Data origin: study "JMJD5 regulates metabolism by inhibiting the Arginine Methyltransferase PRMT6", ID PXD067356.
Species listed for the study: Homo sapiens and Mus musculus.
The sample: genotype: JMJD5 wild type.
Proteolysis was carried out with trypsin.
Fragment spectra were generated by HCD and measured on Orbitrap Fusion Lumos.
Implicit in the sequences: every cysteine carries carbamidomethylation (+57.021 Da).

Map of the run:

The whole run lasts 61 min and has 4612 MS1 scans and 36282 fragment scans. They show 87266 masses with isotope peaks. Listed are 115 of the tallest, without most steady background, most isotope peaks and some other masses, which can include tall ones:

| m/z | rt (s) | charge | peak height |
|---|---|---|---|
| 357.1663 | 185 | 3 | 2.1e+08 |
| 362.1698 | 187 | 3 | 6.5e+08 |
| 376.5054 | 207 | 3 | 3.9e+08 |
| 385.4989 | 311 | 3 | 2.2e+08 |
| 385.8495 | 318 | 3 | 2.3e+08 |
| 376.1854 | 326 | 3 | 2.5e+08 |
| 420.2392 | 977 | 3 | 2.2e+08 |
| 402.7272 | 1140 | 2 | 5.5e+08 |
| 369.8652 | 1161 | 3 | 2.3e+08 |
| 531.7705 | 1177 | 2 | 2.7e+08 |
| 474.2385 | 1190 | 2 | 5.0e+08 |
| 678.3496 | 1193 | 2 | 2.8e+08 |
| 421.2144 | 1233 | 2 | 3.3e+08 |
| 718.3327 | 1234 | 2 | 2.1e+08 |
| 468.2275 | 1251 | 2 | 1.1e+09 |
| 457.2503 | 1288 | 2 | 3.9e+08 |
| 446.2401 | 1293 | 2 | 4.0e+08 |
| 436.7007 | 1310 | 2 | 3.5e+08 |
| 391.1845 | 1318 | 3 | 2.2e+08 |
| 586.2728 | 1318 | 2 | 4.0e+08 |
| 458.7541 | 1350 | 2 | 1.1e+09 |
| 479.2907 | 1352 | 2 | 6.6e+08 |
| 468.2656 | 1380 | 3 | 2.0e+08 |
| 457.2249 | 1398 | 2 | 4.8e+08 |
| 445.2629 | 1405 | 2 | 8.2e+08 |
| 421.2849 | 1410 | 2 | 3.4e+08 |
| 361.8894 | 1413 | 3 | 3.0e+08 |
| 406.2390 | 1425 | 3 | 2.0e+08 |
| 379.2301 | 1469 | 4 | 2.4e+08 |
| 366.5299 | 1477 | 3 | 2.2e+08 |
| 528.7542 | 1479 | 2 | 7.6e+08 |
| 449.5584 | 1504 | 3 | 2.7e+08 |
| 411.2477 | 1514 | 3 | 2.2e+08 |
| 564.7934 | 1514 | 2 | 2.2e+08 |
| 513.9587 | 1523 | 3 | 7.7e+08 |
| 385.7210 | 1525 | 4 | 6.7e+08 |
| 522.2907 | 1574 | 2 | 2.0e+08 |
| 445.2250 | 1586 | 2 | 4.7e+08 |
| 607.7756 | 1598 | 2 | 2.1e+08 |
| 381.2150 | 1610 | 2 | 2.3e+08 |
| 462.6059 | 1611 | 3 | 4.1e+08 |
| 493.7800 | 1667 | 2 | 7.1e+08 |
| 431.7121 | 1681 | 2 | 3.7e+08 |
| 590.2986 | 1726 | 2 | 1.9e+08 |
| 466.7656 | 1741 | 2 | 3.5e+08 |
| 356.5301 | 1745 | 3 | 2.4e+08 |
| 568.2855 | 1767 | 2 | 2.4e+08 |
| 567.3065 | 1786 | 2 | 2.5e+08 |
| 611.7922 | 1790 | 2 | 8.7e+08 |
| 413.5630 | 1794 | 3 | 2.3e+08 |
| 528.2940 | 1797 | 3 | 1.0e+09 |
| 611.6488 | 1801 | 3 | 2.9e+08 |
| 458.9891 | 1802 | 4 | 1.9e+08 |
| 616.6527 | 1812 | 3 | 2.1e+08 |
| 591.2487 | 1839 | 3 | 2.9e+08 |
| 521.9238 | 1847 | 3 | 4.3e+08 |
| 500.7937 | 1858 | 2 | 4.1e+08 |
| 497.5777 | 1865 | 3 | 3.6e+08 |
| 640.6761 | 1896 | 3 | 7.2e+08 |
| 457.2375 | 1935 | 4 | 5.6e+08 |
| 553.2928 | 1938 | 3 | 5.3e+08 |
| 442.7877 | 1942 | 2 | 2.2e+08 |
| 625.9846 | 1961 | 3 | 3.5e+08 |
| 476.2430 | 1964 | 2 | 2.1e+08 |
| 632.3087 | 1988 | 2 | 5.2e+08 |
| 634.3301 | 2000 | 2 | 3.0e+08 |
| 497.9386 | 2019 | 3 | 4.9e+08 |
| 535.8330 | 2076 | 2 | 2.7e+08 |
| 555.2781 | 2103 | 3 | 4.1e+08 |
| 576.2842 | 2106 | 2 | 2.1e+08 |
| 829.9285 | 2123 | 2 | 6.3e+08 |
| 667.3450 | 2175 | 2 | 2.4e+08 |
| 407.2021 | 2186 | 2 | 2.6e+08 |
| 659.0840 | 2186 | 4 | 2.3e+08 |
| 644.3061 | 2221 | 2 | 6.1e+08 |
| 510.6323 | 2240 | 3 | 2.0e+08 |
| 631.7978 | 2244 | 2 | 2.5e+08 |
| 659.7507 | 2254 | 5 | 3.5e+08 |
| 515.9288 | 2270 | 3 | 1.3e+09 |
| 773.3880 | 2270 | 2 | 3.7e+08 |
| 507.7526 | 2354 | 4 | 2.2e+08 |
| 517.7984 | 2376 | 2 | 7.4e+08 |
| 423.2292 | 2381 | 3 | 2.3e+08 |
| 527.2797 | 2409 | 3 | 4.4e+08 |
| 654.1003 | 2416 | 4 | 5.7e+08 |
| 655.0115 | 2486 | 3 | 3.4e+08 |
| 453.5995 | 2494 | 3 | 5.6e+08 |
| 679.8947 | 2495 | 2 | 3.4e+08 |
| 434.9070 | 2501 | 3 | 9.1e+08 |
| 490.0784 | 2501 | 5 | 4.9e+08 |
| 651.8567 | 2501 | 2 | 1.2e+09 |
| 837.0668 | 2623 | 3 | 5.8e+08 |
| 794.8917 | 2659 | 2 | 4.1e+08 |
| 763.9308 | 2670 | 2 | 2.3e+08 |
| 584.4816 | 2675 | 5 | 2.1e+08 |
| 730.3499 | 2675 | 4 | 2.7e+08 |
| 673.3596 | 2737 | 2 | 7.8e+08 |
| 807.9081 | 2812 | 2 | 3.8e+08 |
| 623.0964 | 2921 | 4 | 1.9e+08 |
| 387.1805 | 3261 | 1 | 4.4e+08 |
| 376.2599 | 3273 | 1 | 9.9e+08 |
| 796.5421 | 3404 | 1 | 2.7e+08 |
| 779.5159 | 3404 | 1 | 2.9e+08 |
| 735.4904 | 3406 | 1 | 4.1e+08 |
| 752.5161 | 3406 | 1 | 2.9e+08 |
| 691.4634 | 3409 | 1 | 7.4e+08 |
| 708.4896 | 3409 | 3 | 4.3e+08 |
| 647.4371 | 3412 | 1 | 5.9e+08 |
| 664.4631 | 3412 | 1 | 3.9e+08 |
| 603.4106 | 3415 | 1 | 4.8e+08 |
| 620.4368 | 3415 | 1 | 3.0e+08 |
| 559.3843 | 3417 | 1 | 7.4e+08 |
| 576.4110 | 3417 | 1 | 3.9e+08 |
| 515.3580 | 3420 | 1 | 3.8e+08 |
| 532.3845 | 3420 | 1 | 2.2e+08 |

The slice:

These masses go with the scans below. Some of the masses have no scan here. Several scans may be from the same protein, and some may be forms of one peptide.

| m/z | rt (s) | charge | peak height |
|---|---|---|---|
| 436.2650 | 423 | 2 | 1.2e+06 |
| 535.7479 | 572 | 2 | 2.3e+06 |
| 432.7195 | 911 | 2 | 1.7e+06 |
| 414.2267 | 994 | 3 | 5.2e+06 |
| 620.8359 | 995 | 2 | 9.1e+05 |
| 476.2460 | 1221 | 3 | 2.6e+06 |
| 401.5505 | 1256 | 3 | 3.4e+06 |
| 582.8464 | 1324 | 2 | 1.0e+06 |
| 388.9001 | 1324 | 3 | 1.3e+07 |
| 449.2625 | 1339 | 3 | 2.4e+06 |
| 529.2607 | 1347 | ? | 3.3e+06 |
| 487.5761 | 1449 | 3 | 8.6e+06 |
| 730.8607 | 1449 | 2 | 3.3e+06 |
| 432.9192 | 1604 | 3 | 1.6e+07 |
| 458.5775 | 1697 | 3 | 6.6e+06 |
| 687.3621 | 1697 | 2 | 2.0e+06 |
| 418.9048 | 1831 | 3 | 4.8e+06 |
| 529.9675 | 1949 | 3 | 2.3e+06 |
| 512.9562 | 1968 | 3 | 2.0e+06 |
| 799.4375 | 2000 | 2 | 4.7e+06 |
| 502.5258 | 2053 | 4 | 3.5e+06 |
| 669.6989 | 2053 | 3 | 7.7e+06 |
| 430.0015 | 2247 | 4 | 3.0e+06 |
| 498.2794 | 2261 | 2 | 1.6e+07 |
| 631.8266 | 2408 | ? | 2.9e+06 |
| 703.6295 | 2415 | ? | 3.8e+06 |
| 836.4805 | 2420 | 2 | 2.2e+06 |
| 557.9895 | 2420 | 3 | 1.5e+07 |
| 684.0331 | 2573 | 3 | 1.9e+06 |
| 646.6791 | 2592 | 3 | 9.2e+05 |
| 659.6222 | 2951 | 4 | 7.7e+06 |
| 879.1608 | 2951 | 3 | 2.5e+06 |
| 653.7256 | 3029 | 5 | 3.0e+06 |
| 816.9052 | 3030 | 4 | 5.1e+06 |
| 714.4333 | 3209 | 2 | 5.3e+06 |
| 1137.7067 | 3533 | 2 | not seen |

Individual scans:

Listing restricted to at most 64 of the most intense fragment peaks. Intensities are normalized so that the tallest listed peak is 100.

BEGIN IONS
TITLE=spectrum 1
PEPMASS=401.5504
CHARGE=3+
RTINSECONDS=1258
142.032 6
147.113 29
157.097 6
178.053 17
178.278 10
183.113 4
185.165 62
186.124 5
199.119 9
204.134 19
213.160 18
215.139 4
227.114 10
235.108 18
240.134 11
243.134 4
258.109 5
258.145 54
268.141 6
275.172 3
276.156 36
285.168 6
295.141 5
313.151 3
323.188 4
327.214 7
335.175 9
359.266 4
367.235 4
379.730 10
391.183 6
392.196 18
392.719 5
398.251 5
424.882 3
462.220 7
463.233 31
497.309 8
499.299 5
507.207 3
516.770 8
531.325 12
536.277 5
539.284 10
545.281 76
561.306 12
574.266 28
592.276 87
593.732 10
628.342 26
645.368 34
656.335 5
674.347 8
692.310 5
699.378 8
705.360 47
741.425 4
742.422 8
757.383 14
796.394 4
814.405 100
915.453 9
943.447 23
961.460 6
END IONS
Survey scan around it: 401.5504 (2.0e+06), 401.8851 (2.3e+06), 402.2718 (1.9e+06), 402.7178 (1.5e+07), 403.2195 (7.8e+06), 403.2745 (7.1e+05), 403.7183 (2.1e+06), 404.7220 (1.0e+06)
Potential peptides:
* LGARITEADEK: 99%
From: Large ribosomal subunit protein mL46 (MRPL46, Q9H2W6)
Assignments: y1 (147.113), y2-H2O (258.145), y2 (276.156), int(GAR) (285.168), y3 (391.183), b4 (398.251), y4 (462.220), y9^2 (516.770), y10-H2O^2 (536.277), y10^2 (545.281), y6 (692.310), b7 (741.425)

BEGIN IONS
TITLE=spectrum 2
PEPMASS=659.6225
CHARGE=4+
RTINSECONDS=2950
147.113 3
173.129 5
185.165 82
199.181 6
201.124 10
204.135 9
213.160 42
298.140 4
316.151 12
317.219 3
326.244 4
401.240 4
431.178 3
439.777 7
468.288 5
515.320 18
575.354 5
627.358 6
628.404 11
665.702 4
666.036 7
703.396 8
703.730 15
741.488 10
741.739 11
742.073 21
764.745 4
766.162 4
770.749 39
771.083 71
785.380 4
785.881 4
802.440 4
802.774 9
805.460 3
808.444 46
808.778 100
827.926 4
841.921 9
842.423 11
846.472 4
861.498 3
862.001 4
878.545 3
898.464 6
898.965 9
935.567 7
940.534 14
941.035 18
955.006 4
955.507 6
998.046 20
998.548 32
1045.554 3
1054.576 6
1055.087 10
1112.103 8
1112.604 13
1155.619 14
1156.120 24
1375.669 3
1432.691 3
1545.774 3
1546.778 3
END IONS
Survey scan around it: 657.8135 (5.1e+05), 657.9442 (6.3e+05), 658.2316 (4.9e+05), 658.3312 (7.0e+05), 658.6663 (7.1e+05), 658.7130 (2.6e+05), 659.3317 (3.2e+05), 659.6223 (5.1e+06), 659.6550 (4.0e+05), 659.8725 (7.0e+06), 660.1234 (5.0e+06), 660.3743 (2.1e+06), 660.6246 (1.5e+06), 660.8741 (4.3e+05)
Potential peptides:
* VIISDIDGTITRSDTLGHILPTLGK: 99%
From: Phosphatidate phosphatase LPIN1 (LPIN1, Q14693)
Assignments: y1 (147.113), a2 (185.165), y4-NH3^2 (201.124), y2 (204.135), b2 (213.160), int(ISD-H2O) (298.140), int(ISD) (316.151), y3 (317.219), b3 (326.244), y4-NH3 (401.240), int(SDID) (431.178), y8^2 (439.777), y9^2 (468.288), y5 (515.320), y11^2 (575.354), y18^3 (627.358), y6 (628.404), y19^3 (665.702), y19^3 isotope (666.036), y20^3 (703.396), y20^3 isotope (703.730), y7 (741.488), y21^3 (741.739), y21^3 isotope (742.073), y22^3 (770.749), y22^3 isotope (771.083), y23^3 (808.444), y23^3 isotope (808.778), y16^2 (861.498), y16^2 isotope (862.001), y8 (878.545), y9 (935.567), y18^2 (940.534), y18^2 isotope (941.035), y19^2 (998.046), y19^2 isotope (998.548), y21^2 (1112.103), y21^2 isotope (1112.604), y22^2 (1155.619), y22^2 isotope (1156.120)

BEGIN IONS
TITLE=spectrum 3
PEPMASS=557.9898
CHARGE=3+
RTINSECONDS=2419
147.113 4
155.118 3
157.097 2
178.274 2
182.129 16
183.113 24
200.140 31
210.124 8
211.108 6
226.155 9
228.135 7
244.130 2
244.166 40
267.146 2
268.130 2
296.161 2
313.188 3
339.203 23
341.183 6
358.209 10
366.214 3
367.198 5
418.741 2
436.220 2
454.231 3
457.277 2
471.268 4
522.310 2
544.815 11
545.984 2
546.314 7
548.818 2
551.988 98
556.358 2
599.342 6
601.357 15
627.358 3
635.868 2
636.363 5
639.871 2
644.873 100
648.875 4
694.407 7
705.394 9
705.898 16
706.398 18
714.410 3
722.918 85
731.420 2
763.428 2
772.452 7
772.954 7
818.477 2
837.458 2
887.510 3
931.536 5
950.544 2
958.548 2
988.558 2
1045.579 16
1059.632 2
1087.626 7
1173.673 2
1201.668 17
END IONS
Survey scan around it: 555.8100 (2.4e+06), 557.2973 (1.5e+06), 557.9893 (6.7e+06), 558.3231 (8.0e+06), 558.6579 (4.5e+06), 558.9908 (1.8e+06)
Potential peptides:
* QVGVSLNRIFTVNPK: 99%
From: Phosphatidate phosphatase LPIN1 (LPIN1, Q14693)
Assignments: y1 (147.113), int(VG) (157.097), a2 (200.140), b2-H2O (210.124), b2-NH3 (211.108), y2-H2O (226.155), b2 (228.135), int(GVS) (244.130), y2 (244.166), b3-H2O (267.146), b3-NH3 (268.130), y3-NH3 (341.183), y3 (358.209), b4-H2O (366.214), b4-NH3 (367.198), b8-H2O^2 (418.741), b5-NH3 (454.231), y4 (457.277), int(SLNR) (471.268), y9^2 (544.815), b10-H2O^2 (548.818), parent-H2O^3 (551.988), b11-H2O^2 (599.342), y10^2 (601.357), y11-H2O^2 (635.868), y11-NH3^2 (636.363), y11^2 (644.873), b12-H2O^2 (648.875), y12^2 (694.407), y6 (705.394), b13-H2O^2 (705.898), b13-H2O^2 isotope (706.398), y13-NH3^2 (714.410), y13^2 (722.918), b14^2 (763.428), y14^2 (772.452), y14^2 isotope (772.954), y7 (818.477), b8-NH3 (837.458), b9-NH3 (950.544)

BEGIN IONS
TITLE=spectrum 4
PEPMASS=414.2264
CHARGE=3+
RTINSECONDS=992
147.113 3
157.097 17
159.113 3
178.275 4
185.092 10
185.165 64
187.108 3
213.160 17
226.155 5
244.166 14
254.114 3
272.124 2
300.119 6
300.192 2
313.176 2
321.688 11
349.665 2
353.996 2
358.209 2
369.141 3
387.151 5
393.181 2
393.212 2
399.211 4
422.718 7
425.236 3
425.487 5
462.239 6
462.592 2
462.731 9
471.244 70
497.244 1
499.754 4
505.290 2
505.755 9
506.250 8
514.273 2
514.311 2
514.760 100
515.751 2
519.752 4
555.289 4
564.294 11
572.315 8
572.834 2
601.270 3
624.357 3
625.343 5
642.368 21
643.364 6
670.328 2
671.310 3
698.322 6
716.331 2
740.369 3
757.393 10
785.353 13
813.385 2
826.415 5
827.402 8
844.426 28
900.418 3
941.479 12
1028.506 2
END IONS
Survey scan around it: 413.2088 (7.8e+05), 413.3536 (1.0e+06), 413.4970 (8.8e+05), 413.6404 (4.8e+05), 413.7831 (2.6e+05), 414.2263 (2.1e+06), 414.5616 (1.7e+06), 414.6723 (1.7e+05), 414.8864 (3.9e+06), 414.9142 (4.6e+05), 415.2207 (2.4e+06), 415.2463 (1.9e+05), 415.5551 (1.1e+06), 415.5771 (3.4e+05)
Potential peptides:
* LVSPSDQRNPK: 99%
From: Tyrosine-protein phosphatase non-receptor type 14 (PTPN14, Q15678)
Assignments: y1 (147.113), int(SP-CO) (157.097), int(VS-CO) (159.113), int(SP) (185.092), a2 (185.165), int(VS) (187.108), b2 (213.160), y2-H2O (226.155), y2 (244.166), int(SPS-H2O) (254.114), int(SPS) (272.124), int(PSD) (300.119), b3 (300.192), y5-NH3^2 (313.176), y5^2 (321.688), y3 (358.209), int(SPSD) (387.151), int(QRN) (399.211), y7^2 (422.718), y8-H2O^2 (462.239), y8-NH3^2 (462.731), y8^2 (471.244), y9-H2O^2 (505.755), y9-NH3^2 (506.250), y4 (514.311), y9^2 (514.760), y10-H2O^2 (555.289), y10^2 (564.294), y5-NH3 (625.343), y5 (642.368), int(PSDQRN) (698.322), y6-NH3 (740.369), y6 (757.393), y7-H2O (826.415), y7-NH3 (827.402), y7 (844.426), y8 (941.479), y9 (1028.506)

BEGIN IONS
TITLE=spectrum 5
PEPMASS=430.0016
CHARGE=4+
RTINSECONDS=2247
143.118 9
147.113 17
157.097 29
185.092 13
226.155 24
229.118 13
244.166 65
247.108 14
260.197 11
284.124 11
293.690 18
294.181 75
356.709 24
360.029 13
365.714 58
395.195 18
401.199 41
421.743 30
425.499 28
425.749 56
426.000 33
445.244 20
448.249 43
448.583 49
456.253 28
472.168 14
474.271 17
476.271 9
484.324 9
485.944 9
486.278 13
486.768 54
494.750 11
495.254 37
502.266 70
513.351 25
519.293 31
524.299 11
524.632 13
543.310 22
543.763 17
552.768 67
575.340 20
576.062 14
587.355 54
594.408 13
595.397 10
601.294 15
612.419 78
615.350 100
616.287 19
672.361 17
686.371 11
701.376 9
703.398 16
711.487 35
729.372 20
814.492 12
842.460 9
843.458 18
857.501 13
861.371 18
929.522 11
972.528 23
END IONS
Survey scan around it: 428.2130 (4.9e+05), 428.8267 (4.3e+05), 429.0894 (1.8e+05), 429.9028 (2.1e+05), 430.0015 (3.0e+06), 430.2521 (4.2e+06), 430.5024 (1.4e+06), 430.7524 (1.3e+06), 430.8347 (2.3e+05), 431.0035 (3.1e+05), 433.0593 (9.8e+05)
Potential peptides: no reliable match

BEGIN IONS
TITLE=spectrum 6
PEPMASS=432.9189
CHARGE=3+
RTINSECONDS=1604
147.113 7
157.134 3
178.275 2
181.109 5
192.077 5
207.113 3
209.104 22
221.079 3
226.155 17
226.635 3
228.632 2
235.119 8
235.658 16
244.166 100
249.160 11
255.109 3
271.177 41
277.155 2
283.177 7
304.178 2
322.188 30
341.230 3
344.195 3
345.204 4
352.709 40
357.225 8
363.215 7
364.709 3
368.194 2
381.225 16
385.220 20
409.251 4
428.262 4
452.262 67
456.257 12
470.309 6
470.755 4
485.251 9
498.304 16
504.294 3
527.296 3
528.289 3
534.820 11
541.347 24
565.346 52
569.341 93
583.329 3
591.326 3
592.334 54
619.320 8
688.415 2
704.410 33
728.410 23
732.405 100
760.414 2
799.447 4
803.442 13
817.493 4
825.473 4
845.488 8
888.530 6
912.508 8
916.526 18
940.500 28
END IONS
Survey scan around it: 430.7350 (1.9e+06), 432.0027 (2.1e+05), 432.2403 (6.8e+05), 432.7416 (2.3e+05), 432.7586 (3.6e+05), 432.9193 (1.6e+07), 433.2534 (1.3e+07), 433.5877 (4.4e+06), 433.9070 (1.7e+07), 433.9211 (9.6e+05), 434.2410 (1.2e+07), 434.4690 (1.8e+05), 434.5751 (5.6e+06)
Potential peptides:
* LDRLAYIAHPK: 99%
From: Large ribosomal subunit protein eL29 (RPL29, P47914)
Assignments: y1 (147.113), int(AH-CO) (181.109), int(AH) (209.104), y2-H2O (226.155), y4^2 (226.635), int(HP) (235.119), y2 (244.166), int(YI-CO) (249.160), int(YI) (277.155), y5^2 (283.177), int(IAH) (322.188), int(RLA) (341.230), a3 (357.225), y3-H2O (363.215), y6^2 (364.709), b3-NH3 (368.194), y3 (381.225), b3 (385.220), y4 (452.262), int(DRLA) (456.257), a4 (470.309), int(YIAH) (485.251), b4 (498.304), int(RLAY) (504.294), b9^2 (527.296), y9^2 (534.820), a5 (541.347), y5 (565.346), b5 (569.341), y10-H2O^2 (583.329), y10^2 (592.334), a6 (704.410), y6 (728.410), b6 (732.405), y7 (799.447), a7 (817.493), b7 (845.488), a8 (888.530), b8 (916.526)

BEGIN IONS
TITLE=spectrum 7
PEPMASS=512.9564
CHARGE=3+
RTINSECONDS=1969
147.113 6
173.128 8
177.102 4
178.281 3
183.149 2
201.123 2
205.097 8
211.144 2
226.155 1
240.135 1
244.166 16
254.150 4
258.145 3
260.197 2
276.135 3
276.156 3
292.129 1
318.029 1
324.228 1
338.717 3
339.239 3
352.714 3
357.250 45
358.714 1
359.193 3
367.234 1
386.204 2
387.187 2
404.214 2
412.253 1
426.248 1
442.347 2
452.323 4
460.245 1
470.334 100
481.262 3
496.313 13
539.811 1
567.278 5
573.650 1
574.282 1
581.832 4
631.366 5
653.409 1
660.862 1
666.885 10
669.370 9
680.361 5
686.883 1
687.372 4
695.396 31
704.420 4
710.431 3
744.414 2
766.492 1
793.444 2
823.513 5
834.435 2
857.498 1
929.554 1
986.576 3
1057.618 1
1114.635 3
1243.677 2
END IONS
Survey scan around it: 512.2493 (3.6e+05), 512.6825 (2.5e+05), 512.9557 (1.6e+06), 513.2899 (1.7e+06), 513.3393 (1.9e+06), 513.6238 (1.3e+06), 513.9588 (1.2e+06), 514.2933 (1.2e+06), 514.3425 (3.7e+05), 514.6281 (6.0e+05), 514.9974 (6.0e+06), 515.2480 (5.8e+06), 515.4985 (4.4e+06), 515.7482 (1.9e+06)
Potential peptides:
* FGAVNRVIIYQEK: 99%
From: Poly(U)-binding-splicing factor PUF60 (PUF60, Q9UHX1)
Assignments: y1 (147.113), a2 (177.102), b2 (205.097), y2-H2O (258.145), b3 (276.135), y2 (276.156), y3-H2O (386.204), y3-NH3 (387.187), y3 (404.214), y4 (567.278), y9^2 (581.832), y11^2 (666.885), y5 (680.361), y12^2 (695.396), b7 (744.414), y6 (793.444), b8 (857.498)
Probable second peptide in the scan: SLLRPHFLNTPDK [z=3] - b2 (201.123), y3 (359.193), y5 (574.282), y6 (687.372), b6 (704.420), y7 (834.435)

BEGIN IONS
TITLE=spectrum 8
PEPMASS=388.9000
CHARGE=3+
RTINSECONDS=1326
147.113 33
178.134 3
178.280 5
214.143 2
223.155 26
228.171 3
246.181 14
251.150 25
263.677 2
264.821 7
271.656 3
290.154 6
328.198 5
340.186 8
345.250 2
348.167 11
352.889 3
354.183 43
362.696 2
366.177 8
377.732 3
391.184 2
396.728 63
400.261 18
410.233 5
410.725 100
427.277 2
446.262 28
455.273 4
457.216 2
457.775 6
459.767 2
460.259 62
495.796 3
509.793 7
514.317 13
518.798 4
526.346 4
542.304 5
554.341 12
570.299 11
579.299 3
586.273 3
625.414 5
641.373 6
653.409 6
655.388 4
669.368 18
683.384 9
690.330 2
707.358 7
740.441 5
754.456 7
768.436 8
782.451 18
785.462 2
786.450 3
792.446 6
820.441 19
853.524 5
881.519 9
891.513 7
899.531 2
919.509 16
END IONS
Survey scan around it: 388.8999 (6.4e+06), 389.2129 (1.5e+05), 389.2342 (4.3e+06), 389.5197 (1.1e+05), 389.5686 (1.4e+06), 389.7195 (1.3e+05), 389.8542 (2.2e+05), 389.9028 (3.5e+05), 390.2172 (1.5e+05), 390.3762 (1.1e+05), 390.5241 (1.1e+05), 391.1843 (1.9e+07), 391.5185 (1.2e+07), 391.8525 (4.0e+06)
Potential peptides:
* HLDGRQIVVK: 99%
From: DnaJ homolog subfamily A member 2 (DNAJA2, O60884)
Assignments: y1 (147.113), a2 (223.155), y2-H2O (228.171), y2 (246.181), b2 (251.150), b5^2 (290.154), y3 (345.250), b3-H2O (348.167), b6^2 (354.183), b3 (366.177), y7^2 (400.261), b7^2 (410.725), int(GRQI) (455.273), int(DGRQ) (457.216), y8^2 (457.775), b8^2 (460.259), b9^2 (509.793), y9^2 (514.317), b5 (579.299), b6-NH3 (690.330), b6 (707.358), a7 (792.446), b7 (820.441), a8 (891.513), b8 (919.509)

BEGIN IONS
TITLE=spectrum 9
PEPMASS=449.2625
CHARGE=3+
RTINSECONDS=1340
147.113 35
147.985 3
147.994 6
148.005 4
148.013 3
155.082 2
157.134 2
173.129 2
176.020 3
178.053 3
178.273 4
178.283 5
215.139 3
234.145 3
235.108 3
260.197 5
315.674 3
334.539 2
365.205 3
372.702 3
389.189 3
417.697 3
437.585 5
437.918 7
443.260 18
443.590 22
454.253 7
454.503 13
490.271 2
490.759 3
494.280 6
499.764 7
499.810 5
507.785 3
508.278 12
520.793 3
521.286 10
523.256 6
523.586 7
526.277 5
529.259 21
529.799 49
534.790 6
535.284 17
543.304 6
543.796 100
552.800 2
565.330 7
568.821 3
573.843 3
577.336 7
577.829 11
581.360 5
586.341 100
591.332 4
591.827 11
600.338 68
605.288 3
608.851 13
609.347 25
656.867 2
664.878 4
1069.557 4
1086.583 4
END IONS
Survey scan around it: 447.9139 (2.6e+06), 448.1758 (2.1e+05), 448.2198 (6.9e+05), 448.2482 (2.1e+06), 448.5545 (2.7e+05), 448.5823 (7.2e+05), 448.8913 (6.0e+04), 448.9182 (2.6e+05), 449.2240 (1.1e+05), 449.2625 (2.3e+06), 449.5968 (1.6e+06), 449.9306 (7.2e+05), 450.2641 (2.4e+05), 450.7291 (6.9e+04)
Potential peptides:
* QAMTRRSLAALK: 90%
From: WD repeat-containing protein 7 (WDR7, Q9Y4E6)
Assignments: y1 (147.113), y2 (260.197), b6^2 (372.702), parent-H2O^3 (443.260), parent-NH3^3 (443.590), b9-NH3^2 (499.764), y9-NH3^2 (499.810), b9^2 (508.278), b10-H2O^2 (534.790), b10-NH3^2 (535.284), b10^2 (543.796), y10-NH3^2 (565.330), y10^2 (573.843), b11-H2O^2 (591.332), b11-NH3^2 (591.827), b11^2 (600.338), b10-NH3 (1069.557), b10 (1086.583)

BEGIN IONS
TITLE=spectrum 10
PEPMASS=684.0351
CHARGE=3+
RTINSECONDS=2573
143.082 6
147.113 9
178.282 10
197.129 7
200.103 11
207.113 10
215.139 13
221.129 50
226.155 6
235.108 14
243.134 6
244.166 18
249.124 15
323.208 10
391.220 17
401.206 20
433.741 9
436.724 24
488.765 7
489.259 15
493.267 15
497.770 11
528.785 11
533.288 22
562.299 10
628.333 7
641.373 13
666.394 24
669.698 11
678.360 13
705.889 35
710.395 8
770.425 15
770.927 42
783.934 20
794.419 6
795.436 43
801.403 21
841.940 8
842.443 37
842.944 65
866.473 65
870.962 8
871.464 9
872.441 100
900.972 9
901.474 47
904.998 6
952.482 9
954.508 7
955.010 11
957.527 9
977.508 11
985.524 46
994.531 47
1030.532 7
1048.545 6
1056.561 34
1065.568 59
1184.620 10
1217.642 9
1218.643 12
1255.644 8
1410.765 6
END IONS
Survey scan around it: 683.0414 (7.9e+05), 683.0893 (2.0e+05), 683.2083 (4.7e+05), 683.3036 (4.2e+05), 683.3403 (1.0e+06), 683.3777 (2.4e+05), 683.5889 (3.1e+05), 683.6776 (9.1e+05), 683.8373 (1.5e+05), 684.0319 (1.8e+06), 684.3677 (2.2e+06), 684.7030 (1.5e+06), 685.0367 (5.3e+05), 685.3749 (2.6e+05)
Potential peptides:
* [Carbamyl]-VATRGLCAIAQAESLRYK: 60%
From: Small ribosomal subunit protein uS3 (RPS3, P23396), if the peptide is right
Assignments: b1 (143.082), y1 (147.113), int(AQ) (200.103), b7^2 (401.206), y7^2 (433.741), b8^2 (436.724), y8-H2O^2 (488.765), y8-NH3^2 (489.259), b9^2 (493.267), y8^2 (497.770), b10^2 (528.785), y9^2 (533.288), b12^2 (628.333), b6 (641.373), y5 (666.394), parent-NH3^3 (678.360), y6 (795.436), b7 (801.403), y7 (866.473), b16^2 (870.962), b16^2 isotope (871.464), b8 (872.441), y17^2 (954.508), y17^2 isotope (955.010), a9 (957.527), y8-NH3 (977.508), b9 (985.524), y8 (994.531), y9-NH3 (1048.545), b10 (1056.561), y9 (1065.568), b11 (1184.620)

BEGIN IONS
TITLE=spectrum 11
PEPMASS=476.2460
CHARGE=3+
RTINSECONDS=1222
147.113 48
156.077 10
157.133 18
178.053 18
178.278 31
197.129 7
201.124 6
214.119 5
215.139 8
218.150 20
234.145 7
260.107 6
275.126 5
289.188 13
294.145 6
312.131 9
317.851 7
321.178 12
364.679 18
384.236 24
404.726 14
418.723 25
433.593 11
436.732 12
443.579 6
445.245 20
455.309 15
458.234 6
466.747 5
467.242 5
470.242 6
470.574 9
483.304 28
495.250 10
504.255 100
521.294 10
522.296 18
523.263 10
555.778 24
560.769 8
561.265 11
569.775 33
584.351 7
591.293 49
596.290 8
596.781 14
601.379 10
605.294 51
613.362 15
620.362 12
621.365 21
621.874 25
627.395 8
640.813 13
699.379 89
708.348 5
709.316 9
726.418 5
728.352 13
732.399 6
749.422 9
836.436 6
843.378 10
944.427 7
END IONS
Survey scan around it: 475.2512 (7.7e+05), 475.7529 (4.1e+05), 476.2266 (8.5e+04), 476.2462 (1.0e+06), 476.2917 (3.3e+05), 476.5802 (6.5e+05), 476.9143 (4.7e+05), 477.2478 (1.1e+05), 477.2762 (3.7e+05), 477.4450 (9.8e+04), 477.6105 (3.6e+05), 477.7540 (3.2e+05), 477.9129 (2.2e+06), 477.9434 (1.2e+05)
Potential peptides:
* RGLGVTDHNGMAAK: 99%
From: Trinucleotide repeat-containing gene 6C protein (TNRC6C, Q9HCJ0)
Assignments: y1 (147.113), y2-NH3 (201.124), y2 (218.150), int(GMA) (260.107), y3 (289.188), y7^2 (364.679), b4 (384.236), b8^2 (418.723), a5 (455.309), parent-H2O^3 (470.242), parent-NH3^3 (470.574), b5 (483.304), b10-H2O^2 (495.250), b10^2 (504.255), b11-H2O^2 (560.769), b11-NH3^2 (561.265), b11^2 (569.775), b6 (584.351), y6 (591.293), b12-H2O^2 (596.290), b12-NH3^2 (596.781), b12^2 (605.294), b13^2 (640.813), b7 (699.379), y7 (728.352), b8 (836.436), y8 (843.378), y9 (944.427)

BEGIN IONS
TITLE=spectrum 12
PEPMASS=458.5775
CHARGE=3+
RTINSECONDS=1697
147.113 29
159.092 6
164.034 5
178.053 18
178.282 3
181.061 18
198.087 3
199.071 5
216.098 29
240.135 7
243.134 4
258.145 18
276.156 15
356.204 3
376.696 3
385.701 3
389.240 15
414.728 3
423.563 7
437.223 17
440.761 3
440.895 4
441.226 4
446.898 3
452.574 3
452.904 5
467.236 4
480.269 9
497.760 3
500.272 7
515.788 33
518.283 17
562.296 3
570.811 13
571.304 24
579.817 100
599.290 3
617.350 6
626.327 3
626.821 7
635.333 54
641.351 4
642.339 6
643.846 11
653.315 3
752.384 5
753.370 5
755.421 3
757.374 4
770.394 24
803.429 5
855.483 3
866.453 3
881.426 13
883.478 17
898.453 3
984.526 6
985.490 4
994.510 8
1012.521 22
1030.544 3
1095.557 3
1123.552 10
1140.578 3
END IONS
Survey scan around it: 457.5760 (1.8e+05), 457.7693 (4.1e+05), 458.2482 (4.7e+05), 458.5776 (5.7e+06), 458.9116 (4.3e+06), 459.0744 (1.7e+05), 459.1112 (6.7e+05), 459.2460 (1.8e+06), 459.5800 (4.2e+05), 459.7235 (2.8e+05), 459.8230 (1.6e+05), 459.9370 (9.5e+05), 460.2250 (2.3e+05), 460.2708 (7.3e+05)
Potential peptides:
* SQQARWVELEK: 99%
From: Tyrosine-protein phosphatase non-receptor type 14 (PTPN14, Q15678)
Assignments: y1 (147.113), imm(W) (159.092), b2-H2O (198.087), b2-NH3 (199.071), b2 (216.098), int(EL) (243.134), y2-H2O (258.145), y2 (276.156), int(QAR) (356.204), y3 (389.240), parent-H2O^3 (452.574), parent-NH3^3 (452.904), y7^2 (480.269), y4-H2O (500.272), y8^2 (515.788), y4 (518.283), y9-H2O^2 (570.811), y9^2 (579.817), y5 (617.350), y10-NH3^2 (635.333), y10^2 (643.846), b6 (757.374), y6 (803.429), b8 (985.490)

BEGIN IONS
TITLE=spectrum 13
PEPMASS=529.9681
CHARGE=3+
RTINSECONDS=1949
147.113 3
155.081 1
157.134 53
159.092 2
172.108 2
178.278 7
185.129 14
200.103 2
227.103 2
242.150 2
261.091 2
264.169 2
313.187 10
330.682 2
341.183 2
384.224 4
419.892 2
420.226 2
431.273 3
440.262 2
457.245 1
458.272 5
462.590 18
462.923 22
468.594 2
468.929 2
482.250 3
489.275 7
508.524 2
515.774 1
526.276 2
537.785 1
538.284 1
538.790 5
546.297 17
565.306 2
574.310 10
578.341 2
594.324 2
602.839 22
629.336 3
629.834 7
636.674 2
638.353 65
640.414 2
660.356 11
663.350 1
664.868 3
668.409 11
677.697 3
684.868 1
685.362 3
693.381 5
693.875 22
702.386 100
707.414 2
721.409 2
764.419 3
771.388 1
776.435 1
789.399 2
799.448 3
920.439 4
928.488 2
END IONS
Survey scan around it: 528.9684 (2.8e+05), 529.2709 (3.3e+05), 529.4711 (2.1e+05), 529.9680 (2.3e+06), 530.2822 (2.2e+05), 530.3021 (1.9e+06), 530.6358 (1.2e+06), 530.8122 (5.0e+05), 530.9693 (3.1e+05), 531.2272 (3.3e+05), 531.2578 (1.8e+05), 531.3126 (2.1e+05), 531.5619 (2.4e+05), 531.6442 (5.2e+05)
Potential peptides:
* AIQALNGRWFAGRK: 99%
From: Poly(U)-binding-splicing factor PUF60 (PUF60, Q9UHX1)
Assignments: y1 (147.113), a2 (157.134), imm(W) (159.092), y3-NH3^2 (172.108), b2 (185.129), int(QA) (200.103), int(IQ) (242.150), b3 (313.187), b4 (384.224), y4 (431.273), y12^3 (468.594), y12^3 isotope (468.929), y8^2 (489.275), y9-NH3^2 (537.785), y9-NH3^2 isotope (538.284), y9^2 (546.297), y5 (578.341), b6-NH3 (594.324), y10^2 (602.839), y11^2 (638.353), y12-NH3^2 (693.875), y12^2 (702.386), y6 (764.419)

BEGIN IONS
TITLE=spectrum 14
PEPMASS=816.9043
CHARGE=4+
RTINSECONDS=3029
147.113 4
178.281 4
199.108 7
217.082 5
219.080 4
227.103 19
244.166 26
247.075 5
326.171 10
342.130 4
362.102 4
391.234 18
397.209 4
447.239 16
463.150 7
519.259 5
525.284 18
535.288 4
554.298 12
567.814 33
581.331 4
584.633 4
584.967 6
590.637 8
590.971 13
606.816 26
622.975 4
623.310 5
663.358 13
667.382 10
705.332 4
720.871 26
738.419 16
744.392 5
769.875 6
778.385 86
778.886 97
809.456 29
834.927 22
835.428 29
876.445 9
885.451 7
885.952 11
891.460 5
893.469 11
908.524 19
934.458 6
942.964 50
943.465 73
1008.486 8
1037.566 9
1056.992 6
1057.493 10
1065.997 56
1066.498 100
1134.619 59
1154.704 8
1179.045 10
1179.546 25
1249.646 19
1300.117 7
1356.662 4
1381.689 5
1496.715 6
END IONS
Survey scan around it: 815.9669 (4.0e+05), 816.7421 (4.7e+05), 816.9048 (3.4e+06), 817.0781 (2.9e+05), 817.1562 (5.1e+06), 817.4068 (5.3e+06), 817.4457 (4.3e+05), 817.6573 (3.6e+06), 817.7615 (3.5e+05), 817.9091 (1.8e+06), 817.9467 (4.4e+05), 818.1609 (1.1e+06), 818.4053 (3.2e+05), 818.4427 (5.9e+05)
Potential peptides:
* RSRHLGADGVYLDDLTDMDPEVAALYFPK: 99%
From: Phosphatidate phosphatase LPIN1 (LPIN1, Q14693)
Assignments: y1 (147.113), int(PE-CO) (199.108), int(TD) (217.082), int(DM-CO) (219.080), int(PE) (227.103), y2 (244.166), int(DM) (247.075), int(PEV) (326.171), int(DPE) (342.130), int(DMD) (362.102), y3 (391.234), int(PEVA) (397.209), b8^2 (447.239), int(TDMD) (463.150), b14^3 (519.259), b10^2 (525.284), y4 (554.298), y10^2 (567.814), int(PEVAAL) (581.331), b16^3 (590.637), b16^3 isotope (590.971), b11^2 (606.816), b12^2 (663.358), y5 (667.382), b13^2 (720.871), y6 (738.419), b14-NH3^2 (769.875), b14^2 (778.385), b14^2 isotope (778.886), y7 (809.456), b15^2 (834.927), b15^2 isotope (835.428), b8-NH3 (876.445), b16^2 (885.451), b16^2 isotope (885.952), b8 (893.469), y8 (908.524), b17-NH3^2 (934.458), b17^2 (942.964), b17^2 isotope (943.465), b18^2 (1008.486), y9 (1037.566), b19-H2O^2 (1056.992), b19-NH3^2 (1057.493), b19^2 (1065.997), b19^2 isotope (1066.498), y10 (1134.619), b21^2 (1179.045), b21^2 isotope (1179.546), y11 (1249.646)

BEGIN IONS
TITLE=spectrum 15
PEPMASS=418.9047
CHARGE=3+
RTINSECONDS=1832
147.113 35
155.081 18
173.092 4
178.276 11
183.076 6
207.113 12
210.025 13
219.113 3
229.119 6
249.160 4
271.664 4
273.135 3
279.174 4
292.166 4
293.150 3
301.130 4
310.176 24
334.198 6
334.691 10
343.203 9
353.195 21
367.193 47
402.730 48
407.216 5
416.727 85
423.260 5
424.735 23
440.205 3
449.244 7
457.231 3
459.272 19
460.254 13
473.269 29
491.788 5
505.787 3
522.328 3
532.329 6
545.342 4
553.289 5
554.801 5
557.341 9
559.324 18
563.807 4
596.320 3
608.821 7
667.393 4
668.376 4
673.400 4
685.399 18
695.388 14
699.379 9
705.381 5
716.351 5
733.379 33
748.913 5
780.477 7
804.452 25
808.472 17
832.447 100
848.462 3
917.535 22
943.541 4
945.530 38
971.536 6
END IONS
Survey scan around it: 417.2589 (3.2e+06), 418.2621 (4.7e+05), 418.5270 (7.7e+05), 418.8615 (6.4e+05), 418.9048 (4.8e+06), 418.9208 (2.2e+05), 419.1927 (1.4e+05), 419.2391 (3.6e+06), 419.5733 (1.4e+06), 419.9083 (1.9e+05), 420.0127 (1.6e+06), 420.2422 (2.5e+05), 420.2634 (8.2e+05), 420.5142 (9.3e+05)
Potential peptides:
* HYRLYVIYK: 99%
From: U2 small nuclear ribonucleoprotein A' (SNRPA1, P09661)
Assignments: y1 (147.113), b3^2 (229.119), a2 (273.135), y2-H2O (292.166), y2-NH3 (293.150), b2 (301.130), y2 (310.176), y5^2 (343.203), b5^2 (367.193), b6^2 (416.727), y3 (423.260), b3-NH3 (440.205), b3 (457.231), b7^2 (473.269), y4 (522.328), b4-NH3 (553.289), b8^2 (554.801), y8^2 (559.324), int(YRLY) (596.320), y5 (685.399), a5 (705.381), b5-NH3 (716.351), b5 (733.379), a6 (804.452), b6 (832.447), a7 (917.535), b7 (945.530)

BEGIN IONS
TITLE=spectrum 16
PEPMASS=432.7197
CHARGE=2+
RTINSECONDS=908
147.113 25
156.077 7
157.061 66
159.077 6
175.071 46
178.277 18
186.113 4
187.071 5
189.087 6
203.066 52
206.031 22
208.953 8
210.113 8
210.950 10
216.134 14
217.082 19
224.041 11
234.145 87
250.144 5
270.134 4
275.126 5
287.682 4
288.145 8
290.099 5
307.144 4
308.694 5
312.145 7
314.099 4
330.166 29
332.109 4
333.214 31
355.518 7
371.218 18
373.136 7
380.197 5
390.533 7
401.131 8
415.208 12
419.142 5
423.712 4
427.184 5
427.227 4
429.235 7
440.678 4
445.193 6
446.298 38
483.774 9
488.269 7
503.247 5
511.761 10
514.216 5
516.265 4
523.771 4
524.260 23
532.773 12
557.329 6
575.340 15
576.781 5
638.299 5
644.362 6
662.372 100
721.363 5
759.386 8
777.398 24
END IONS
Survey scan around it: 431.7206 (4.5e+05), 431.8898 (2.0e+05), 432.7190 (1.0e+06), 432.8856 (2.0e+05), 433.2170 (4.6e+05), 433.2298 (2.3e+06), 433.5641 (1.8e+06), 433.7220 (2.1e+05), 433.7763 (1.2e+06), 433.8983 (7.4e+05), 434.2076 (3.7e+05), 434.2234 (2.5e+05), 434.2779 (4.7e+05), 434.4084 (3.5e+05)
Potential peptides:
* SDSELVSK: 99%
From: Phosphatidate phosphatase LPIN1 (LPIN1, Q14693)
Assignments: y1 (147.113), a2 (175.071), int(SE-CO) (189.087), b2 (203.066), y2-H2O (216.134), int(SE) (217.082), y2 (234.145), b3 (290.099), int(DSE-H2O) (314.099), int(SEL) (330.166), int(DSE) (332.109), y3 (333.214), y7-H2O^2 (380.197), b4-H2O (401.131), b4 (419.142), parent-H2O^2 (423.712), int(SELV) (429.235), int(DSEL) (445.193), y4 (446.298), b5-H2O (514.216), y5-H2O (557.329), y5 (575.340), y6-H2O (644.362), y6 (662.372), y7-H2O (759.386), y7 (777.398)

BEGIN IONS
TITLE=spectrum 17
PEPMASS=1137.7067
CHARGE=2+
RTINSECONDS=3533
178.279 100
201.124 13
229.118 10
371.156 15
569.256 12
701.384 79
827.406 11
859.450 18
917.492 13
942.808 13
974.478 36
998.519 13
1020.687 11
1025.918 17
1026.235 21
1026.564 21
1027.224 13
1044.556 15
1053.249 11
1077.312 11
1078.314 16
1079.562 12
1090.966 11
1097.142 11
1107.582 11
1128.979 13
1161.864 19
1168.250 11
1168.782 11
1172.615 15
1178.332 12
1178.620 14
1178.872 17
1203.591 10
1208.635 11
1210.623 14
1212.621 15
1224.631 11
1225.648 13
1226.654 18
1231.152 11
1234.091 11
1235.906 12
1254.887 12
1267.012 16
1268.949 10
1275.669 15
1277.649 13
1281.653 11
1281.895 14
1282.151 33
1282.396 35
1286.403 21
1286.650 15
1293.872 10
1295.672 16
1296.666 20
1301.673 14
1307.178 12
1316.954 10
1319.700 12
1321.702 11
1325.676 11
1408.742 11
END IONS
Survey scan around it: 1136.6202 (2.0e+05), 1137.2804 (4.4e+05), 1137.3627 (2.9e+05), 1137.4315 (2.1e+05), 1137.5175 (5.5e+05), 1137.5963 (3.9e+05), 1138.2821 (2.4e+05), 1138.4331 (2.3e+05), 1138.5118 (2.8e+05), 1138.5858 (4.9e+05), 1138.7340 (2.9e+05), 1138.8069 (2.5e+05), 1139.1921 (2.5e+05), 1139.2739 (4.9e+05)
Potential peptides: none found

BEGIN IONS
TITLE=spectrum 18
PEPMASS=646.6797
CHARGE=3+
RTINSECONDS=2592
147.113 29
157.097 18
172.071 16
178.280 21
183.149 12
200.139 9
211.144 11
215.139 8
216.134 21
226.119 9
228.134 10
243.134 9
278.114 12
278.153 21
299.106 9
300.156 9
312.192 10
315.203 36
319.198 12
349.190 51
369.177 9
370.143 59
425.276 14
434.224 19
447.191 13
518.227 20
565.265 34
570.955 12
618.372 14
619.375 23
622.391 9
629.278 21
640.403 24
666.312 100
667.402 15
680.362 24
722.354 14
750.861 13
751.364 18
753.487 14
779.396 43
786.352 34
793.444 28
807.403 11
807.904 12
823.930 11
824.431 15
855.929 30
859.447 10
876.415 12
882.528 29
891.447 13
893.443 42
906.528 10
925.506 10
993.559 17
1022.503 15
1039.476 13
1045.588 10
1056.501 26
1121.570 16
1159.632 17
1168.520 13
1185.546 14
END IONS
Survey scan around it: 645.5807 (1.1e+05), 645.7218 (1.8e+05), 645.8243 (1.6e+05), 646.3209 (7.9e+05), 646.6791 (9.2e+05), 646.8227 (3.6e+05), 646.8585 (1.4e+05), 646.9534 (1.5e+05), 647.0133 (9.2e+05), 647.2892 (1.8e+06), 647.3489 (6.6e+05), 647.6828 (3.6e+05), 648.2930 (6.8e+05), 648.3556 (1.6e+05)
Potential peptides:
* SKPLTLLEYNLTMDTAK: 99%
From: WD repeat-containing protein 7 (WDR7, Q9Y4E6)
Assignments: y1 (147.113), b3^2 (157.097), int(PL-CO) (183.149), y2-H2O (200.139), int(PL) (211.144), int(LT) (215.139), b2 (216.134), int(NL) (228.134), int(LE) (243.134), int(YN) (278.114), b6-NH3^2 (312.192), y3 (319.198), int(PLTL) (425.276), y4 (434.224), y5 (565.265), b6-H2O (622.391), b6 (640.403), y6 (666.312), int(PLTLLE) (667.402), b7 (753.487), y7 (779.396), y8-NH3 (876.415), b8 (882.528), y8 (893.443), y9-NH3 (1039.476), b9 (1045.588), y9 (1056.501), b10 (1159.632), y10-NH3 (1168.520), y10 (1185.546)

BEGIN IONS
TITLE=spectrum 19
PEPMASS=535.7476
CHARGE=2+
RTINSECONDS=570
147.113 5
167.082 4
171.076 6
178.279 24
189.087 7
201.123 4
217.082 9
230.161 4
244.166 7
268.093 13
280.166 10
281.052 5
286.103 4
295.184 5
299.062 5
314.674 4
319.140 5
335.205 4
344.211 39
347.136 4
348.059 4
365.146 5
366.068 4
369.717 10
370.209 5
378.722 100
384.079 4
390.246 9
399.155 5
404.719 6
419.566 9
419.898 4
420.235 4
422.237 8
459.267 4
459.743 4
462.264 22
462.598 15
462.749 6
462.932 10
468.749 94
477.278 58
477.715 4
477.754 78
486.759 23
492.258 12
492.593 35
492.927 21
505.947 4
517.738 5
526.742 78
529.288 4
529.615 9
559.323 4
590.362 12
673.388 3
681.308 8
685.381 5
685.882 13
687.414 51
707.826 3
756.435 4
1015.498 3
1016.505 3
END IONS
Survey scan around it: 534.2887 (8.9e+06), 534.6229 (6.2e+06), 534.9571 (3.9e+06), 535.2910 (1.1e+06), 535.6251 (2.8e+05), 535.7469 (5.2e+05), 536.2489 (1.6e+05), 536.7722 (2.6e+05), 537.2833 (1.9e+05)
Potential peptides:
* ESS[Phospho]PLSSRK: 99%
From: Phosphatidate phosphatase LPIN1 (LPIN1, Q14693)
Assignments: y1 (147.113), a2 (189.087), int(LS) (201.123), b2 (217.082), b3-H3PO4 (286.103), y6-H2O^2 (335.205), y6^2 (344.211), b3-H2O (366.068), y7-H3PO4^2 (378.722), b3 (384.079), y3 (390.246), y8-H3PO4^2 (422.237), y4-H2O (459.267), y4 (477.278), parent-H3PO4^2 (486.759), parent-H2O^2 (526.742), y5 (590.362), y6 (687.414), y7-H3PO4 (756.435)

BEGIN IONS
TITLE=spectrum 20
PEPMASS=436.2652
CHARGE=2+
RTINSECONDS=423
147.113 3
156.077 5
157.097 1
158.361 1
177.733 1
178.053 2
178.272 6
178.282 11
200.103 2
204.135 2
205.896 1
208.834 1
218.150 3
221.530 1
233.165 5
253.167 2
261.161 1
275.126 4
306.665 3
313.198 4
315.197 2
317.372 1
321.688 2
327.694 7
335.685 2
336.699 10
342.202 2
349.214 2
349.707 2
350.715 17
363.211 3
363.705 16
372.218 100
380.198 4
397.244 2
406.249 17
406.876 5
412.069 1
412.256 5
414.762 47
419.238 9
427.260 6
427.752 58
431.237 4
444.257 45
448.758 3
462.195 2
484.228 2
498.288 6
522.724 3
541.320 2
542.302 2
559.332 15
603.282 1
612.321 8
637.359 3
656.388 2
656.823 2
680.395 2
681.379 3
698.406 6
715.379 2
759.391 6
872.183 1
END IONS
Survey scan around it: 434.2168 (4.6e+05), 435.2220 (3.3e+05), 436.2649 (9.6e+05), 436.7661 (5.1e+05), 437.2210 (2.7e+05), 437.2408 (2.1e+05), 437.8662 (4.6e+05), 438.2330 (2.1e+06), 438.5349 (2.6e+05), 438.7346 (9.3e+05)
Potential peptides:
* [Carbamyl]-LRGQRAK: 70%
From: Small ribosomal subunit protein uS3 (RPS3, P23396), if the peptide is right
Assignments: y1 (147.113), b1 (157.097), y2 (218.150), b2 (313.198), b5^2 (327.694), y6-NH3^2 (349.707), b6^2 (363.211), parent-H2O^2 (427.260), parent-NH3^2 (427.752), int(RGQR) (498.288), y5-NH3 (542.302), y5 (559.332), b5-NH3 (637.359), y6-NH3 (698.406)

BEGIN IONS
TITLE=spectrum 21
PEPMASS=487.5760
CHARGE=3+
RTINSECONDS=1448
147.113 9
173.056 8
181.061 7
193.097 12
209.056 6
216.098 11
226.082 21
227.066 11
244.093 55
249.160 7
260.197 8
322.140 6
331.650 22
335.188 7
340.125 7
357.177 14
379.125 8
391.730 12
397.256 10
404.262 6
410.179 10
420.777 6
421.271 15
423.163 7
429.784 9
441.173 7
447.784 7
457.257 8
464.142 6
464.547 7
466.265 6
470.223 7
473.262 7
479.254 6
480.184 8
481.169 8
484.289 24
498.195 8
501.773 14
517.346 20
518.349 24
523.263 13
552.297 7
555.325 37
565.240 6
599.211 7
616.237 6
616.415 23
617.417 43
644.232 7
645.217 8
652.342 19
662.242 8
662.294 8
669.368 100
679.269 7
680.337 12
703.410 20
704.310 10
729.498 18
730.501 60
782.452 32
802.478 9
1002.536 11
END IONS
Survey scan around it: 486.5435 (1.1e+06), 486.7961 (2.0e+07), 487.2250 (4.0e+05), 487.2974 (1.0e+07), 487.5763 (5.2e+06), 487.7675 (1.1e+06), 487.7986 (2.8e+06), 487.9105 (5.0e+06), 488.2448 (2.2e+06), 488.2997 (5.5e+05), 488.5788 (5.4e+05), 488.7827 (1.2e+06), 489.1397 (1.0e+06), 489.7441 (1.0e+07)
Potential peptides:
* ENNTGYINASHIK: 99%
From: Tyrosine-protein phosphatase non-receptor type 14 (PTPN14, Q15678) (or a close relative)
Assignments: y1 (147.113), a2 (216.098), b2-H2O (226.082), b2-NH3 (227.066), b2 (244.093), y2 (260.197), int(TGY) (322.140), y6^2 (335.188), b3-H2O (340.125), y7^2 (391.730), y3 (397.256), int(NASH) (410.179), b4-H2O (441.173), y8^2 (473.262), y4 (484.289), b5-H2O (498.195), y9^2 (501.773), y10^2 (552.297), y5 (555.325), y6-NH3 (652.342), b6-NH3 (662.242), y6 (669.368), b6 (679.269), y7 (782.452), y9 (1002.536)
Probable second peptide in the scan: DQLVLRTK [z=2] - b3 (357.177), y3 (404.262), y4 (517.346), y5 (616.415), y6 (729.498)

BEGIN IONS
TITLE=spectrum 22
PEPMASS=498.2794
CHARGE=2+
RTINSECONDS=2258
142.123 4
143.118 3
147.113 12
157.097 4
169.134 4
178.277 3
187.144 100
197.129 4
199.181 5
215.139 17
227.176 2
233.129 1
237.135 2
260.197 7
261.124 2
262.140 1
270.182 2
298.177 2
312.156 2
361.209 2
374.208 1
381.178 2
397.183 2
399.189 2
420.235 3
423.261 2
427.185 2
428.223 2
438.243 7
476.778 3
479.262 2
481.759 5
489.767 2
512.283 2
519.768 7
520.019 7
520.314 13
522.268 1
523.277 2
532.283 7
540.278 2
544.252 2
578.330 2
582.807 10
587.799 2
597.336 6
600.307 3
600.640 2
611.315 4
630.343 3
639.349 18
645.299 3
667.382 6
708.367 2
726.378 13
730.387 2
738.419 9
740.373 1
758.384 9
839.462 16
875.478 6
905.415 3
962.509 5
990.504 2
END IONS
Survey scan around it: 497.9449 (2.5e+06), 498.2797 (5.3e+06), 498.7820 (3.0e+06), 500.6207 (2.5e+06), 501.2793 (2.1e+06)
Potential peptides:
* [Carbamyl]-ILEVHVDK: 90%
From: DnaJ homolog subfamily A member 2 (DNAJA2, O60884)
Assignments: y1 (147.113), b1 (157.097), y2 (262.140), b2 (270.182), y3 (361.209), y7^2 (420.235), parent-NH3^2 (489.767), y5 (597.336), y6-H2O (708.367), y6 (726.378), y7 (839.462)

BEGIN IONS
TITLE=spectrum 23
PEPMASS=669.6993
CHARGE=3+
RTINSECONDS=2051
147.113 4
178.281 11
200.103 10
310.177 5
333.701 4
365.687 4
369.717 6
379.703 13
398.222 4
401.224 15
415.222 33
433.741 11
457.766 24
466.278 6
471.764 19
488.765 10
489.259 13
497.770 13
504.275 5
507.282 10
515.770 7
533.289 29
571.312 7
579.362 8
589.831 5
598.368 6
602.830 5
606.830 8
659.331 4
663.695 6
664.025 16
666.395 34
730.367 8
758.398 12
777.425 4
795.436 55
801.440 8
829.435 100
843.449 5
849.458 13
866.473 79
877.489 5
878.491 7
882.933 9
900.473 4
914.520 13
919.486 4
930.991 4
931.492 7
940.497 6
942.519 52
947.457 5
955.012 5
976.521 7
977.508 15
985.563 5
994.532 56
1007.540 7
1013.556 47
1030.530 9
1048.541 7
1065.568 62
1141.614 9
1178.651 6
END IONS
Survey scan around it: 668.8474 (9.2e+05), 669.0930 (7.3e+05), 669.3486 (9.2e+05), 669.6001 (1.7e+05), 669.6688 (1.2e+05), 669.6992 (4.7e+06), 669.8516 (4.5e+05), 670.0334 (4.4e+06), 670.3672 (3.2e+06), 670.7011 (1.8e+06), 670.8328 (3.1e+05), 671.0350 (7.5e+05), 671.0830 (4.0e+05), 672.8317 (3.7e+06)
Potential peptides:
* VATRGLCAIAQAESLRYK: 99%
From: Small ribosomal subunit protein uS3 (RPS3, P23396)
Assignments: y1 (147.113), int(AQ) (200.103), y2 (310.177), y5^2 (333.701), b7^2 (379.703), y6^2 (398.222), b8^2 (415.222), y7^2 (433.741), y3 (466.278), b9^2 (471.764), y8-H2O^2 (488.765), y8-NH3^2 (489.259), y8^2 (497.770), b10^2 (507.282), y9^2 (533.289), b11^2 (571.312), y4 (579.362), y10^2 (589.831), b6 (598.368), b12^2 (606.830), parent-H2O^3 (663.695), parent-NH3^3 (664.025), y5 (666.395), b7 (758.398), y6-H2O (777.425), y6 (795.436), a8 (801.440), b8 (829.435), b16^2 (849.458), y7 (866.473), a9 (914.520), b17^2 (930.991), b17^2 isotope (931.492), b9 (942.519), y8-H2O (976.521), y8-NH3 (977.508), a10 (985.563), y8 (994.532), b10 (1013.556), y9-NH3 (1048.541), y9 (1065.568), b11 (1141.614), y10 (1178.651)

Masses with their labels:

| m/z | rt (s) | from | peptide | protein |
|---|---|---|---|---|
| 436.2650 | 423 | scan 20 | [Carbamyl]-LRGQRAK (uncertain) | RPS3, if the peptide is right |
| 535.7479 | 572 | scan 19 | ESS[Phospho]PLSSRK | LPIN1 |
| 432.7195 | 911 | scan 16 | SDSELVSK | LPIN1 |
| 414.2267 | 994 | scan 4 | LVSPSDQRNPK | PTPN14 |
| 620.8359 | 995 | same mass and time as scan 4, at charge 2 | LVSPSDQRNPK | PTPN14 |
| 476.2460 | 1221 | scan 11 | RGLGVTDHNGMAAK | TNRC6C |
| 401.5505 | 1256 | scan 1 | LGARITEADEK | MRPL46 |
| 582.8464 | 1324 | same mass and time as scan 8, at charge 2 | HLDGRQIVVK | DNAJA2 |
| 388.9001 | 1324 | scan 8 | HLDGRQIVVK | DNAJA2 |
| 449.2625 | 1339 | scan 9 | QAMTRRSLAALK | WDR7 |
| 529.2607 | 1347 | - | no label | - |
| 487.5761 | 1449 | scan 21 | ENNTGYINASHIK | PTPN14 (or a close relative) |
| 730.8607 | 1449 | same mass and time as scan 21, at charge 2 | ENNTGYINASHIK | PTPN14 (or a close relative) |
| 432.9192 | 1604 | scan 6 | LDRLAYIAHPK | RPL29 |
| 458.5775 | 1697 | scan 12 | SQQARWVELEK | PTPN14 |
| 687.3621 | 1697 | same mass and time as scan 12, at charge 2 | SQQARWVELEK | PTPN14 |
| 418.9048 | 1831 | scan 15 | HYRLYVIYK | SNRPA1 |
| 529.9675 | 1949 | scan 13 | AIQALNGRWFAGRK | PUF60 |
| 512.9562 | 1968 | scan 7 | FGAVNRVIIYQEK | PUF60 |
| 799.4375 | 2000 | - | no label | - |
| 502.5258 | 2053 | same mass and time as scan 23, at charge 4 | VATRGLCAIAQAESLRYK | RPS3 |
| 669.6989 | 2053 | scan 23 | VATRGLCAIAQAESLRYK | RPS3 |
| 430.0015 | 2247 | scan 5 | no label | - |
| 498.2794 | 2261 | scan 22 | [Carbamyl]-ILEVHVDK | DNAJA2 |
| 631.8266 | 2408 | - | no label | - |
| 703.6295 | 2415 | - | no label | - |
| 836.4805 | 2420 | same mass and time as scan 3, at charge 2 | QVGVSLNRIFTVNPK | LPIN1 |
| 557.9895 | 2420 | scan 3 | QVGVSLNRIFTVNPK | LPIN1 |
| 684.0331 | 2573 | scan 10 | [Carbamyl]-VATRGLCAIAQAESLRYK (uncertain) | RPS3, if the peptide is right |
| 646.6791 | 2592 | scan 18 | SKPLTLLEYNLTMDTAK | WDR7 |
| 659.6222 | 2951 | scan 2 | VIISDIDGTITRSDTLGHILPTLGK | LPIN1 |
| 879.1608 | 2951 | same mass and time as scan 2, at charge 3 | VIISDIDGTITRSDTLGHILPTLGK | LPIN1 |
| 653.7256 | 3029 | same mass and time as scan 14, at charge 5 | RSRHLGADGVYLDDLTDMDPEVAALYFPK | LPIN1 |
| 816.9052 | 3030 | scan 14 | RSRHLGADGVYLDDLTDMDPEVAALYFPK | LPIN1 |
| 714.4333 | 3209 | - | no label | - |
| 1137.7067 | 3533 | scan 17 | no label | - |

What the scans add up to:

- Scans 2, 3, 14, 16 and 19: 5 peptides of Phosphatidate phosphatase LPIN1 (LPIN1, Q14693). These scans cover residues 252-259, 292-300, 388-416, 674-698 and 810-824 of its 890 residues.
- Scans 4, 12 and 21: 3 peptides of Tyrosine-protein phosphatase non-receptor type 14 (PTPN14, Q15678). These scans cover residues 70-80, 510-520 and 957-969 of its 1187 residues. 1 of the peptides could also come from a close relative.
- Scans 7 and 13: 2 peptides of Poly(U)-binding-splicing factor PUF60 (PUF60, Q9UHX1). These scans cover residues 490-502 and 528-541 of its 559 residues.
- Scans 8 and 22: 2 peptides of DnaJ homolog subfamily A member 2 (DNAJA2, O60884). These scans cover residues 216-223 and 288-297 of its 412 residues.
- Scans 9 and 18: 2 peptides of WD repeat-containing protein 7 (WDR7, Q9Y4E6). These scans cover residues 630-641 and 785-801 of its 1490 residues.